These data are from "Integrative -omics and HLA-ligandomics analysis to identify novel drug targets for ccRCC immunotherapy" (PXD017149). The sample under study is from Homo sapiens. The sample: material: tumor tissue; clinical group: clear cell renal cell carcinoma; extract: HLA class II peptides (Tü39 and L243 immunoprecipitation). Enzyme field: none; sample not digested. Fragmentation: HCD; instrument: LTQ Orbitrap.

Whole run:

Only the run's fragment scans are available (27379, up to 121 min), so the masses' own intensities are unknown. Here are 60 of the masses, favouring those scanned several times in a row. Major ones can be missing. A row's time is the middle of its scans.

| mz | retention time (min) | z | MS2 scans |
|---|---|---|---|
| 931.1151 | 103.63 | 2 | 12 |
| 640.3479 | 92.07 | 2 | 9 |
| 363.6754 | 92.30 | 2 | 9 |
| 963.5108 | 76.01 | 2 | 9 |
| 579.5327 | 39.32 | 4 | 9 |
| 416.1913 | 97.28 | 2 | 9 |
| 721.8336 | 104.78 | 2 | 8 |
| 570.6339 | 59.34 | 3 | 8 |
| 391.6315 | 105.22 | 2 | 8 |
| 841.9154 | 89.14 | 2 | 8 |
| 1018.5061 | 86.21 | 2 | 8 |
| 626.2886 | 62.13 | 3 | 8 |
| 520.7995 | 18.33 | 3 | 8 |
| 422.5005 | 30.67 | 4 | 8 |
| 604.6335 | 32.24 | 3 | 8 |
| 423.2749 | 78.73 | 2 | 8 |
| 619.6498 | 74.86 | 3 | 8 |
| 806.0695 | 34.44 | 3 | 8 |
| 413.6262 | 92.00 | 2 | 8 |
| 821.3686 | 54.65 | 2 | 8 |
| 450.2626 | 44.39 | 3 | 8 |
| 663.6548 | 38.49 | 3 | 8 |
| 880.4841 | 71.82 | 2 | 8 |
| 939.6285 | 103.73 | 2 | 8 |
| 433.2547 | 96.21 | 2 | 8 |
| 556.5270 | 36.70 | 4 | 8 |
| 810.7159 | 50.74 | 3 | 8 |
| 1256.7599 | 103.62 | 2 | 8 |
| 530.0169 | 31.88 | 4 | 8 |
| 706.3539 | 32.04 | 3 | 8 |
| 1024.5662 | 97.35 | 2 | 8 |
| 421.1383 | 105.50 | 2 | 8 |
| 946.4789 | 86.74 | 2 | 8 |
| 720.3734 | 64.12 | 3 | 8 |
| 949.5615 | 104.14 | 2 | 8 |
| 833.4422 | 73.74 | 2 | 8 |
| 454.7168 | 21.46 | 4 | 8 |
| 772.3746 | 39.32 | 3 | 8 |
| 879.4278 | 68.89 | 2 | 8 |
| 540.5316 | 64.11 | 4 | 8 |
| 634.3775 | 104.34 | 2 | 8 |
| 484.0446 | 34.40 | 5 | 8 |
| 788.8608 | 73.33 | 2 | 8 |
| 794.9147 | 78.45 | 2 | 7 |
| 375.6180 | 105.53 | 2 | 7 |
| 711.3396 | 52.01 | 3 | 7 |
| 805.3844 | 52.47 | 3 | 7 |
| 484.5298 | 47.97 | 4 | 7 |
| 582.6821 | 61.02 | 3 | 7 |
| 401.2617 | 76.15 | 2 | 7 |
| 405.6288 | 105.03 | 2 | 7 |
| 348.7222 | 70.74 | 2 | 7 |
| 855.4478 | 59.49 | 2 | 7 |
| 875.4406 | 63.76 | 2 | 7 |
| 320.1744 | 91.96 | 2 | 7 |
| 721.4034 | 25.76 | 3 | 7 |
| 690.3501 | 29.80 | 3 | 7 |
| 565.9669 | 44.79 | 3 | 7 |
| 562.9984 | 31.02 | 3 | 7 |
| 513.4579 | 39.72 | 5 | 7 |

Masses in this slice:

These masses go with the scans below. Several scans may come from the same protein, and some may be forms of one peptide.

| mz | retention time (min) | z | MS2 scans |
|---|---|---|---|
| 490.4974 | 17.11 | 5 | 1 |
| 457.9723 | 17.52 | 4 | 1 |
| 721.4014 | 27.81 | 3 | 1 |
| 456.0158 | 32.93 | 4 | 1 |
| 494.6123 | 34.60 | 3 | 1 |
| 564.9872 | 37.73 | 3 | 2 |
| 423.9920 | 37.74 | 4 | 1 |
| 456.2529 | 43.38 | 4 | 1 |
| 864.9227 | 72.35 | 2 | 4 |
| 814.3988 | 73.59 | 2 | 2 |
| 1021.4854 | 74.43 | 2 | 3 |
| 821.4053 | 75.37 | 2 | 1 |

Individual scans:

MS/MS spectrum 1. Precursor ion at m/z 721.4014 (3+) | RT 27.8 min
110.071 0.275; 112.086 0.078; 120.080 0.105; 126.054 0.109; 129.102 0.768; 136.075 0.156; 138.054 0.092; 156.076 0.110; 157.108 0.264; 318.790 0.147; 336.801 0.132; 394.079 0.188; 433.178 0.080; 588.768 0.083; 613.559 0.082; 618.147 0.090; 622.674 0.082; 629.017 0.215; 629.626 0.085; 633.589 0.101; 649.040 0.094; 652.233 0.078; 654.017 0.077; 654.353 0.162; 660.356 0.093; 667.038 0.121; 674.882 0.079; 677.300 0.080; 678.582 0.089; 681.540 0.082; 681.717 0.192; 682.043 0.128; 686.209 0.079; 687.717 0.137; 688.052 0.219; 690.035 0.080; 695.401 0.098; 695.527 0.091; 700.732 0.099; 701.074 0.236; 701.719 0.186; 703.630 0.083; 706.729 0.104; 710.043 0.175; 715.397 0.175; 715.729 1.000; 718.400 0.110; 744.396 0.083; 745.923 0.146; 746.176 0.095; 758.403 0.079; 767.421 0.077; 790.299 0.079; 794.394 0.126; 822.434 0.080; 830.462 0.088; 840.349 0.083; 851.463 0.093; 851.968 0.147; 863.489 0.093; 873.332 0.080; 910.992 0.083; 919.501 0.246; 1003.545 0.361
Assignments: none
Peptide candidates: no reliable match

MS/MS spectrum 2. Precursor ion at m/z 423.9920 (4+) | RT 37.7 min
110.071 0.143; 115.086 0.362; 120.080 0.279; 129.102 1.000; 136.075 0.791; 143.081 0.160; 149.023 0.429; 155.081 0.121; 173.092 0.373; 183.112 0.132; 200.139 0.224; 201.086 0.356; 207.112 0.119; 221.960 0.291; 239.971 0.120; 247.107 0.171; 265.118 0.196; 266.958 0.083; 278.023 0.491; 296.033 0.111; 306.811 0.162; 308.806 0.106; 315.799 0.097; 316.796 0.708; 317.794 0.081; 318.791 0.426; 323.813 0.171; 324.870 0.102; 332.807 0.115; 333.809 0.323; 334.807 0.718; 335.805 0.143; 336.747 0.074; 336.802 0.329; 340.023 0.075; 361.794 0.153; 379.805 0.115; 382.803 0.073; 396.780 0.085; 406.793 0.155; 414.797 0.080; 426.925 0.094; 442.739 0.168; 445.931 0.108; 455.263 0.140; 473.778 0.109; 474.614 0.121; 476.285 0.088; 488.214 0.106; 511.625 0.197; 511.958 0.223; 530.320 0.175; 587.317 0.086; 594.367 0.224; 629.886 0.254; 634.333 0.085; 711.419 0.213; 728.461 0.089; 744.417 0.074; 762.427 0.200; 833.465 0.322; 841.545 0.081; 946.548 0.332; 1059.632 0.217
Assignments: 634.333 y5 | 762.427 y6 | 833.465 y7 | 946.548 y8 | 473.778 y8²⁺ | 594.367 y10²⁺ | 629.886 y11²⁺ | 711.419 y12²⁺ | 474.614 y12³⁺ | 143.081 b2 | 201.086 y2-H2O | 744.417 y6-H2O | 488.214 b5-H2O | 115.086 a2 | 476.285 internal YAKL | 136.075 Imm-Y
Peptide candidates:
* AAEYAKLLAKRMKEA (confidence 99%)
Protein: Small ribosomal subunit protein eS6 (RPS6, P62753)

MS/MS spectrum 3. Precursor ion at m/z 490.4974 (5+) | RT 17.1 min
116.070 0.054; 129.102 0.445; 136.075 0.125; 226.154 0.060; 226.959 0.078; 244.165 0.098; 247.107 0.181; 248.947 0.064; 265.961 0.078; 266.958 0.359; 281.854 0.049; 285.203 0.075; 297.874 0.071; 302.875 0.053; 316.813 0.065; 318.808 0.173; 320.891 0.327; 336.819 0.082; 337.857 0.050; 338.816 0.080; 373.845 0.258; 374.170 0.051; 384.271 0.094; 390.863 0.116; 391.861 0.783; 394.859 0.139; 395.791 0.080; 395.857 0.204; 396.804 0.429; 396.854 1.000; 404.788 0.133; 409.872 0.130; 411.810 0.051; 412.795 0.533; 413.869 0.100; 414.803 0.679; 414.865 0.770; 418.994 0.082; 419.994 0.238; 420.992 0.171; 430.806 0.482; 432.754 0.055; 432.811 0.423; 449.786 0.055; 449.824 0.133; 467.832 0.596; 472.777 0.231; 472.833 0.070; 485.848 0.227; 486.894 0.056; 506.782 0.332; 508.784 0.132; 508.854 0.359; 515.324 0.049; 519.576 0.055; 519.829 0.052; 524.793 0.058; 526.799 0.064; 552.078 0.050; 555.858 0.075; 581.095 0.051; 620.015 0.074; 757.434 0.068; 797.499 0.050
Assignments: 244.165 y2 | 797.499 y7 | 555.858 y10²⁺ | 374.170 b3 | 757.434 b6 | 129.102 y1-H2O | 226.154 y2-H2O | 247.107 a2 | 486.894 parent-H2O⁵⁺ | 136.075 Imm-Y
Peptide candidates:
* [Gln->pyro-Glu]-QYVVRKPLNKEGKKPRTKAPK (confidence 90%)
Protein: Small ribosomal subunit protein eS6 (RPS6, P62753)

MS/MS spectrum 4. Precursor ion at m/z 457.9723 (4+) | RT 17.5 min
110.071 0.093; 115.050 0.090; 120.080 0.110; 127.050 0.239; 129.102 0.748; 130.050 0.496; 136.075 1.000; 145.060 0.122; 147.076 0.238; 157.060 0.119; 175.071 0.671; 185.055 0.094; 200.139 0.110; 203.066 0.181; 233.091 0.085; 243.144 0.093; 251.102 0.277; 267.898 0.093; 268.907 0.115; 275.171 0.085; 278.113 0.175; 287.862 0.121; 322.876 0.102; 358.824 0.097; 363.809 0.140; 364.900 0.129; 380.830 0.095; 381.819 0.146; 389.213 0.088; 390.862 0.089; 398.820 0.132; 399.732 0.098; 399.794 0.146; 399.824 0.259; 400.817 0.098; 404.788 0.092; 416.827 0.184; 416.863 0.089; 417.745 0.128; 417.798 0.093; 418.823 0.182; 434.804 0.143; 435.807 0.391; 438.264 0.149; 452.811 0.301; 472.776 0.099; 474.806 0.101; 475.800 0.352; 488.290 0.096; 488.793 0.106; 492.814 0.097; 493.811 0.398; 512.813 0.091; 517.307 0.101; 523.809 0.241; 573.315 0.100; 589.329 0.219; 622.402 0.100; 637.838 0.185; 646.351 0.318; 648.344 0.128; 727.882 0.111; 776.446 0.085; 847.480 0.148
Assignments: 147.076 y1 | 275.171 y2 | 389.213 y3 | 517.307 y4 | 648.344 y5 | 776.446 y6 | 847.480 y7 | 488.290 y8²⁺ | 523.809 y9²⁺ | 589.329 y10²⁺ | 646.351 y11²⁺ | 727.882 y12²⁺ | 203.066 b2 | 130.050 y1-NH3 | 637.838 y11-NH3²⁺ | 185.055 b2-H2O | 175.071 a2 | 136.075 Imm-Y | 488.793 y8²⁺ 13C
Peptide candidates:
* DSGDYNMAKAKMKNKQ (confidence 99%)
Protein: Alpha-endosulfine (ENSA, O43768) (or a close relative)

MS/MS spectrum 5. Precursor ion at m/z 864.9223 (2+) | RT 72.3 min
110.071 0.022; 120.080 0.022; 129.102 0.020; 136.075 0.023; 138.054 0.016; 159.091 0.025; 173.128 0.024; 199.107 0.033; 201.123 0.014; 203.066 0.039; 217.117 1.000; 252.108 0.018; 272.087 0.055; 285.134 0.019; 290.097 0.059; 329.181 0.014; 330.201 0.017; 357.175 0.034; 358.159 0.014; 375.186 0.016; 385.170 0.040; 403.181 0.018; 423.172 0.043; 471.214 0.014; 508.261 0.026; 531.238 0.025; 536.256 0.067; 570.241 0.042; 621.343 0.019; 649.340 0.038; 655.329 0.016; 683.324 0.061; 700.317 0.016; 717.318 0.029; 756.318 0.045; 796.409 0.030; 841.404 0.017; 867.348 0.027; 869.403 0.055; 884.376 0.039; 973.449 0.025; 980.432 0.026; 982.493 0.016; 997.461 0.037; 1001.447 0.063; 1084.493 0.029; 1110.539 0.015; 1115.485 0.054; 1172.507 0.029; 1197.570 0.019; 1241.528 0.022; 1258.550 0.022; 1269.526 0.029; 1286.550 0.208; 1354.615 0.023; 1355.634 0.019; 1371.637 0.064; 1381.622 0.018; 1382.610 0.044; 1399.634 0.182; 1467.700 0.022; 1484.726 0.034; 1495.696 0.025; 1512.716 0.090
Assignments: 217.117 y2 | 330.201 y3 | 203.066 b2 | 290.097 b3 | 403.181 b4 | 531.238 b5 | 717.318 b6 | 1001.447 b8 | 1115.485 b9 | 1172.507 b10 | 1286.550 b11 | 1399.634 b12 | 700.317 b12²⁺ | 1512.716 b13 | 199.107 y2-H2O | 272.087 b3-H2O | 385.170 b4-H2O | 1269.526 b11-NH3 | 1381.622 b12-H2O | 1382.610 b12-NH3 | 1495.696 b13-NH3 | 375.186 a4 | 973.449 a8 | 1258.550 a11 | 1371.637 a12 | 1484.726 a13 | 173.128 internal SI-CO | 201.123 internal SI | 252.108 internal HN | 285.134 internal FH | 329.181 internal SIQ | 423.172 internal HNGN | 471.214 internal WFH | 110.071 Imm-H | 120.080 Imm-F | 159.091 Imm-W
Peptide candidates:
* SDSIQWFHNGNLIPT (confidence 99%)
Protein: Low affinity immunoglobulin gamma Fc region receptor II-a (FCGR2A, P12318) (or a close relative)

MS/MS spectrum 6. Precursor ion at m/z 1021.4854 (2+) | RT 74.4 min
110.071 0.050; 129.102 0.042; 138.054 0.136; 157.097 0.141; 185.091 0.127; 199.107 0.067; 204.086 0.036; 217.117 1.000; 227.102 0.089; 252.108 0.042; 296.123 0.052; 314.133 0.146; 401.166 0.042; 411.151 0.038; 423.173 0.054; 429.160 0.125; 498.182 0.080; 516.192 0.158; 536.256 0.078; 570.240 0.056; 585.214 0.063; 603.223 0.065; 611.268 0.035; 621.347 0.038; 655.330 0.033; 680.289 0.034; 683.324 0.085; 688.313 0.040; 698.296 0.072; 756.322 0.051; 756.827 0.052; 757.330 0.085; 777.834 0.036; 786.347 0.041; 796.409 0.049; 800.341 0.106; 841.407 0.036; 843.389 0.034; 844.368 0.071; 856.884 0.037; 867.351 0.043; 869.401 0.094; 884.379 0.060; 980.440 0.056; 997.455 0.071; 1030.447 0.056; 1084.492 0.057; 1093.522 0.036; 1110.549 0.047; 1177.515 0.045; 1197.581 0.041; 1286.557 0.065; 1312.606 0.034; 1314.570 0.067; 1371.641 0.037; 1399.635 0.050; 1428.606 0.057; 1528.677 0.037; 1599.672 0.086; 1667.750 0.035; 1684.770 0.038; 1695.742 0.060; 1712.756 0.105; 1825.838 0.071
Against scan 5, the neutral mass is about 313.13 Da heavier. Shared peaks include that scan's y2. Shifted by that mass: that scan's b2 to 516.192 (b5 here), b3 to 603.223 (b6 here), b5 to 844.368 (b8 here), b6 to 1030.447 (b9 here), b8 to 1314.570 (b11 here).
Assignments: 217.117 y2 | 185.091 b2 | 314.133 b3 | 401.166 b4 | 516.192 b5 | 603.223 b6 | 844.368 b8 | 1030.447 b9 | 1177.515 b10 | 1314.570 b11 | 1428.606 b12 | 1599.672 b14 | 800.341 b14²⁺ | 1712.756 b15 | 856.884 b15²⁺ | 1825.838 b16 | 199.107 y2-H2O | 296.123 b3-H2O | 498.182 b5-H2O | 585.214 b6-H2O | 698.296 b7-H2O | 1695.742 b15-NH3 | 157.097 a2 | 1684.770 a15 | 227.102 internal PE | 252.108 internal HN | 423.173 internal HNGN | 429.160 internal PESD | 110.071 Imm-H
Peptide candidates:
* SPESDSIQWFHNGNLIPT (confidence 99%)
Protein: Low affinity immunoglobulin gamma Fc region receptor II-a (FCGR2A, P12318) (or a close relative)

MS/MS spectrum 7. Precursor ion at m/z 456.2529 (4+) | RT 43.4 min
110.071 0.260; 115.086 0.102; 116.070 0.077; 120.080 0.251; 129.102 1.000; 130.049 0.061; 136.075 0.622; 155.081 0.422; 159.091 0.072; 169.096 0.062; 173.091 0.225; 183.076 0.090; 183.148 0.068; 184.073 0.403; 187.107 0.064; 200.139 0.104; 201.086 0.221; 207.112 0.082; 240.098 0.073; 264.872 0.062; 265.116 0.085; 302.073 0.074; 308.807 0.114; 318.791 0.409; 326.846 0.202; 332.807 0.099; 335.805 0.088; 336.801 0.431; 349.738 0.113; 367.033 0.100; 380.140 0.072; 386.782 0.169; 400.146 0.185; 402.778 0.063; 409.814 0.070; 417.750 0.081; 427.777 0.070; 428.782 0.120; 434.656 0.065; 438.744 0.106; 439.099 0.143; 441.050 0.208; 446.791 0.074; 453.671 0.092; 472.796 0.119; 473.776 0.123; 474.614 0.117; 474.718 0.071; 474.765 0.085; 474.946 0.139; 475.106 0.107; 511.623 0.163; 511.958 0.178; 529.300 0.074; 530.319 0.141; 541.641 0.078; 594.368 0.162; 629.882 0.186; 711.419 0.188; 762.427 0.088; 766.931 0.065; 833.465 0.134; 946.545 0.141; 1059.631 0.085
Relative to scan 2, this peptide measures about 129.04 Da heavier. Shared peaks include that scan's y6, y7, y8, y8²⁺, y10²⁺, y11²⁺, y12²⁺ and y12³⁺.
Assignments: 762.427 y6 | 833.465 y7 | 946.545 y8 | 473.776 y8²⁺ | 1059.631 y9 | 530.319 y9²⁺ | 594.368 y10²⁺ | 629.882 y11²⁺ | 711.419 y12²⁺ | 474.614 y12³⁺ | 201.086 b2 | 766.931 y13-H2O²⁺ | 183.076 b2-H2O | 173.091 a2 | 136.075 Imm-Y | 474.946 y12³⁺ 13C
Peptide candidates:
* EAAEYAKLLAKRMKEA (confidence 99%)
Protein: Small ribosomal subunit protein eS6 (RPS6, P62753)

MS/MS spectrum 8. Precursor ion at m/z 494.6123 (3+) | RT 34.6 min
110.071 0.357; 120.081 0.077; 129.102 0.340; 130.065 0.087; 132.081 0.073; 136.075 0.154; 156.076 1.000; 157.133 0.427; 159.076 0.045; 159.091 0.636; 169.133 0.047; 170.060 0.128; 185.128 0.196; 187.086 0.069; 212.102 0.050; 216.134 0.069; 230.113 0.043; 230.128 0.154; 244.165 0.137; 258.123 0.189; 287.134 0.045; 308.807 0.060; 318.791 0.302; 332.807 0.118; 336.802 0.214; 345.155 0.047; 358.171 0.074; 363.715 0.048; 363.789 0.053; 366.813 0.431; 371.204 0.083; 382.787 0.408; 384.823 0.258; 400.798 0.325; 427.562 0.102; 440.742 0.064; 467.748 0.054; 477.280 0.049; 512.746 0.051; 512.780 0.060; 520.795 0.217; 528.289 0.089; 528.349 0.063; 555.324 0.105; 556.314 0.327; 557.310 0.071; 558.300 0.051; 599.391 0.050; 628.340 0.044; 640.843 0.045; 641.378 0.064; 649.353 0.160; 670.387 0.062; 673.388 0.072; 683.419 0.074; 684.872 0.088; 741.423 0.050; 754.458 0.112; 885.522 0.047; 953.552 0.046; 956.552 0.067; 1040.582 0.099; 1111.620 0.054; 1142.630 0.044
Assignments: 156.076 y1 | 555.324 y5 | 683.419 y6 | 754.458 y7 | 953.552 y9 | 477.280 y9²⁺ | 1040.582 y10 | 520.795 y10²⁺ | 649.353 y12²⁺ | 684.872 y13²⁺ | 185.128 b2 | 371.204 b3 | 1111.620 b11 | 556.314 b11²⁺ | 640.843 y12-NH3²⁺ | 157.133 a2 | 159.076 internal AS | 212.102 internal ASA-H2O | 216.134 internal SK | 230.113 internal ASA | 230.128 internal AW-CO | 258.123 internal AW | 287.134 internal SAQ | 345.155 internal WAS | 358.171 internal ASAQ | 110.071 Imm-H | 159.091 Imm-W
Peptide candidates:
* LAWASAQAKALSKH (confidence 99%)
Protein: Prothrombin (F2, P00734)

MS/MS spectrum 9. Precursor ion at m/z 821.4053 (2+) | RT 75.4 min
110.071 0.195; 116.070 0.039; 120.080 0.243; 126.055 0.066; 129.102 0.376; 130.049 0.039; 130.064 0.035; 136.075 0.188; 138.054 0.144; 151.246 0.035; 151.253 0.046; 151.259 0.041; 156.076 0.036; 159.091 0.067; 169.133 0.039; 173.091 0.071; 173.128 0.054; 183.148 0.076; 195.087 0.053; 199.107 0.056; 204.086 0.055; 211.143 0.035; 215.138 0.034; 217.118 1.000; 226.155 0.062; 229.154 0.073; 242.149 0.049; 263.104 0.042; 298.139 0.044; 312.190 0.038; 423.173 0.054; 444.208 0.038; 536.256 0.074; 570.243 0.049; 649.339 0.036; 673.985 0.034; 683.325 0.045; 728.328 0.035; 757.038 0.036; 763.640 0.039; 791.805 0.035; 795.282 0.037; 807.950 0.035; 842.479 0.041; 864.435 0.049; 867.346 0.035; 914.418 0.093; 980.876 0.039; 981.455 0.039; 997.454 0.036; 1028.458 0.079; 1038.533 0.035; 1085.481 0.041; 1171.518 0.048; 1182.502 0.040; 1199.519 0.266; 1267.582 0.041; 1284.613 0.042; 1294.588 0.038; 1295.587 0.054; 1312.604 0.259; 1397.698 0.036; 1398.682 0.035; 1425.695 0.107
Compared with scan 5, this peptide measures about 87.03 Da lighter. Shared peaks include that scan's y2. Moved by the same mass: that scan's b5 to 444.208 (b4 here), b8 to 914.418 (b7 here), b9 to 1028.458 (b8 here), b10 to 1085.481 (b9 here), b11 to 1199.519 (b10 here).
Assignments: 217.118 y2 | 444.208 b4 | 914.418 b7 | 1028.458 b8 | 1085.481 b9 | 1199.519 b10 | 1312.604 b11 | 1425.695 b12 | 199.107 y2-H2O | 312.190 y3-H2O | 298.139 b3-H2O | 1182.502 b10-NH3 | 1294.588 b11-H2O | 1295.587 b11-NH3 | 1171.518 a10 | 1284.613 a11 | 1397.698 a12 | 183.148 internal IP-CO | 211.143 internal IP | 242.149 internal IQ | 423.173 internal HNGN | 110.071 Imm-H | 120.080 Imm-F | 159.091 Imm-W
Peptide candidates:
* DSIQWFHNGNLIPT (confidence 99%)
Protein: Low affinity immunoglobulin gamma Fc region receptor II-a (FCGR2A, P12318) (or a close relative)

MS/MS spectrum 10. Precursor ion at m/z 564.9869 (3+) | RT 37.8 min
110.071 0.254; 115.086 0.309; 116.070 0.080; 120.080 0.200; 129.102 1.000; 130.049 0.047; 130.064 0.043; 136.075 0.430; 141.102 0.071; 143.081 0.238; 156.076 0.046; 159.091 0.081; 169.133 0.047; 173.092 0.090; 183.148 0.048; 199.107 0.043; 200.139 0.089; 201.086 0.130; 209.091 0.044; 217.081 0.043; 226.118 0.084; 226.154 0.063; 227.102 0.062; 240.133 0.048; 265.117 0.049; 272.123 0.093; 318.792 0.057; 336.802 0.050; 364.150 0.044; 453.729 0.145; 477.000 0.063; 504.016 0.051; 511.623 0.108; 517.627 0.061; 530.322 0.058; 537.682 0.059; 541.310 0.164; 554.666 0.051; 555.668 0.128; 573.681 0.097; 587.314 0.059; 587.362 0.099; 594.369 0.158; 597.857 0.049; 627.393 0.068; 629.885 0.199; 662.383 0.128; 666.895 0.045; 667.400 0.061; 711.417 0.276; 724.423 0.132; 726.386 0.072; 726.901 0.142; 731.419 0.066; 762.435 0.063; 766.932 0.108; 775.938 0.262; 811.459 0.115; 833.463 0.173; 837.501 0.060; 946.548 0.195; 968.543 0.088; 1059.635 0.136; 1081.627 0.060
The same neutral mass as scan 2, at another charge and at about the same time. Recurring here: that scan's b2, y6, y7, y8, y10²⁺, y11²⁺ and y12²⁺.
Assignments: 762.435 y6 | 833.463 y7 | 946.548 y8 | 594.369 y10²⁺ | 629.885 y11²⁺ | 711.417 y12²⁺ | 775.938 y13²⁺ | 517.627 y13³⁺ | 811.459 y14²⁺ | 541.310 y14³⁺ | 143.081 b2 | 272.123 b3 | 201.086 y2-H2O | 766.932 y13-H2O²⁺ | 115.086 a2 | 364.150 internal AEY | 136.075 Imm-Y
Peptide candidates:
* AAEYAKLLAKRMKEA (confidence 99%)
Protein: Small ribosomal subunit protein eS6 (RPS6, P62753)

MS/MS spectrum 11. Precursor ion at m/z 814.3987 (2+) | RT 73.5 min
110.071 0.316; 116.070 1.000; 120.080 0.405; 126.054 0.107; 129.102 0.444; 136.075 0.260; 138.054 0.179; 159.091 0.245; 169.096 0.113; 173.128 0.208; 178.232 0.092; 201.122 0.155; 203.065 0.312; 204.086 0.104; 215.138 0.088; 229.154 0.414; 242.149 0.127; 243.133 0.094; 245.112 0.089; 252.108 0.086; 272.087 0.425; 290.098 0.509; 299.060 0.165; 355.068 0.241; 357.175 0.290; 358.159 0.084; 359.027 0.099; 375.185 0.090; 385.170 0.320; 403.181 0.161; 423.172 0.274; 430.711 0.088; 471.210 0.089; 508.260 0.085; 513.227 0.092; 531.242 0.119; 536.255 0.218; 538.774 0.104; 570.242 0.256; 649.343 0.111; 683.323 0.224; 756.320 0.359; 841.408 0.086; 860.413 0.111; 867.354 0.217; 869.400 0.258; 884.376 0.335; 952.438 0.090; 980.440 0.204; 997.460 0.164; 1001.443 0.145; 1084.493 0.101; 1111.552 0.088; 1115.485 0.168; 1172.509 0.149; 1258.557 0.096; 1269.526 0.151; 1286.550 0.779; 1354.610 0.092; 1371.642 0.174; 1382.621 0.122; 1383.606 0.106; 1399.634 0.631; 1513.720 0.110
Against scan 5, the neutral mass is about 101.05 Da lighter. Shared peaks include scan 5's b3, b4, b5, b8, b9, b10, b11 and b12. Moved by the same mass: that scan's y2 to 116.070 (y1 here), y3 to 229.154 (y2 here).
Assignments: 116.070 y1 | 229.154 y2 | 203.065 b2 | 290.098 b3 | 403.181 b4 | 531.242 b5 | 1001.443 b8 | 1115.485 b9 | 1172.509 b10 | 1286.550 b11 | 1399.634 b12 | 272.087 b3-H2O | 385.170 b4-H2O | 513.227 b5-H2O | 1269.526 b11-NH3 | 375.185 a4 | 1258.557 a11 | 1371.642 a12 | 173.128 internal SI-CO | 201.122 internal SI | 242.149 internal IQ | 252.108 internal HN | 423.172 internal HNGN | 471.210 internal WFH | 110.071 Imm-H | 120.080 Imm-F | 159.091 Imm-W
Peptide candidates:
* SDSIQWFHNGNLIP (confidence 99%)
Protein: Low affinity immunoglobulin gamma Fc region receptor II-a (FCGR2A, P12318) (or a close relative)

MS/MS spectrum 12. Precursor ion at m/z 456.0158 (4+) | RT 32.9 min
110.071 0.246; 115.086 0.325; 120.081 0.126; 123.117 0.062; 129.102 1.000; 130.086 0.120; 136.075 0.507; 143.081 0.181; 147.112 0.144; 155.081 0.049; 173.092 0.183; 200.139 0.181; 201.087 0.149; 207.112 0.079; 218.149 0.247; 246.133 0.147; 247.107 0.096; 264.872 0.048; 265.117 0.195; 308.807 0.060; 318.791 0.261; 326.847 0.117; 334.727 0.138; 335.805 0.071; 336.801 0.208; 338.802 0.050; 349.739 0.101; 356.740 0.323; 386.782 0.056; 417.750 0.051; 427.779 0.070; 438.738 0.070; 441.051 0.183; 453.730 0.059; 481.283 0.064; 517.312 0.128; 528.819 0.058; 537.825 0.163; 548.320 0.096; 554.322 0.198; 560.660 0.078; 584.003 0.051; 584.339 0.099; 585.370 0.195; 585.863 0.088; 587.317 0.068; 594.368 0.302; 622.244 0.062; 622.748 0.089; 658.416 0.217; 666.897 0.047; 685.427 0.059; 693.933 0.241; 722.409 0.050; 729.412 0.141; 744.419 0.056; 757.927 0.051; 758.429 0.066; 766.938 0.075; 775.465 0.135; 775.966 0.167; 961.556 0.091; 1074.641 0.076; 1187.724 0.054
Against scan 2, the neutral mass is about 128.10 Da heavier. Recurring here: scan 2's b2. Moved by the same mass, divided by the ion's charge: scan 2's y7 to 961.556 (y8 here), y8 to 1074.641 (y9 here), y8²⁺ to 537.825 (y9²⁺ here), y10²⁺ to 658.416 (y11²⁺ here), y11²⁺ to 693.933 (y12²⁺ here).
Assignments: 147.112 y1 | 218.149 y2 | 961.556 y8 | 481.283 y8²⁺ | 1074.641 y9 | 537.825 y9²⁺ | 1187.724 y10 | 594.368 y10²⁺ | 658.416 y11²⁺ | 693.933 y12²⁺ | 775.465 y13²⁺ | 517.312 y13³⁺ | 584.003 y15³⁺ | 143.081 b2 | 129.102 y1-H2O | 130.086 y1-NH3 | 200.139 y2-H2O | 744.419 y6-H2O | 528.819 y9-H2O²⁺ | 729.412 b13-NH3²⁺ | 115.086 a2 | 173.092 internal AE-CO | 201.087 internal AE | 136.075 Imm-Y | 584.339 y15³⁺ 13C | 775.966 y13²⁺ 13C
Peptide candidates:
* AAEYAKLLAKRMKEAK (confidence 99%)
Protein: Small ribosomal subunit protein eS6 (RPS6, P62753)

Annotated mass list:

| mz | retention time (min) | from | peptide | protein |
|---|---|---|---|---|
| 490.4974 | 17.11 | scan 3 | [Gln->pyro-Glu]-QYVVRKPLNKEGKKPRTKAPK | RPS6 |
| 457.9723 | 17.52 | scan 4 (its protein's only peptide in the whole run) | DSGDYNMAKAKMKNKQ | ENSA (or a close relative) (rests on one peptide) |
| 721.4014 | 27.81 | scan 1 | unknown | - |
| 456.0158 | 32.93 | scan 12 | AAEYAKLLAKRMKEAK | RPS6 |
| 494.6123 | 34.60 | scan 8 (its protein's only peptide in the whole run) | LAWASAQAKALSKH | F2 (rests on one peptide) |
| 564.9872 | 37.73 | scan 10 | AAEYAKLLAKRMKEA | RPS6 |
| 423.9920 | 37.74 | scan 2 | AAEYAKLLAKRMKEA | RPS6 |
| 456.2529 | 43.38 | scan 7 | EAAEYAKLLAKRMKEA | RPS6 |
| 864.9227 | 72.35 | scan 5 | SDSIQWFHNGNLIPT | FCGR2A (or a close relative) |
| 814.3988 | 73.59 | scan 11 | SDSIQWFHNGNLIP | FCGR2A (or a close relative) |
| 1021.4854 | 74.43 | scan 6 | SPESDSIQWFHNGNLIPT | FCGR2A (or a close relative) |
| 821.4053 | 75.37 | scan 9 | DSIQWFHNGNLIPT | FCGR2A (or a close relative) |

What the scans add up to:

- Scans 2, 3, 7, 10 and 12: 4 peptides of Small ribosomal subunit protein eS6 (RPS6, P62753). These scans cover residues 155-175 and 205-221 of its 249 residues.
- Scans 5, 6, 9 and 11: 4 peptides of Low affinity immunoglobulin gamma Fc region receptor II-a (FCGR2A, P12318). These scans cover residues 67-84 of its 317 residues. Each could also come from a close relative.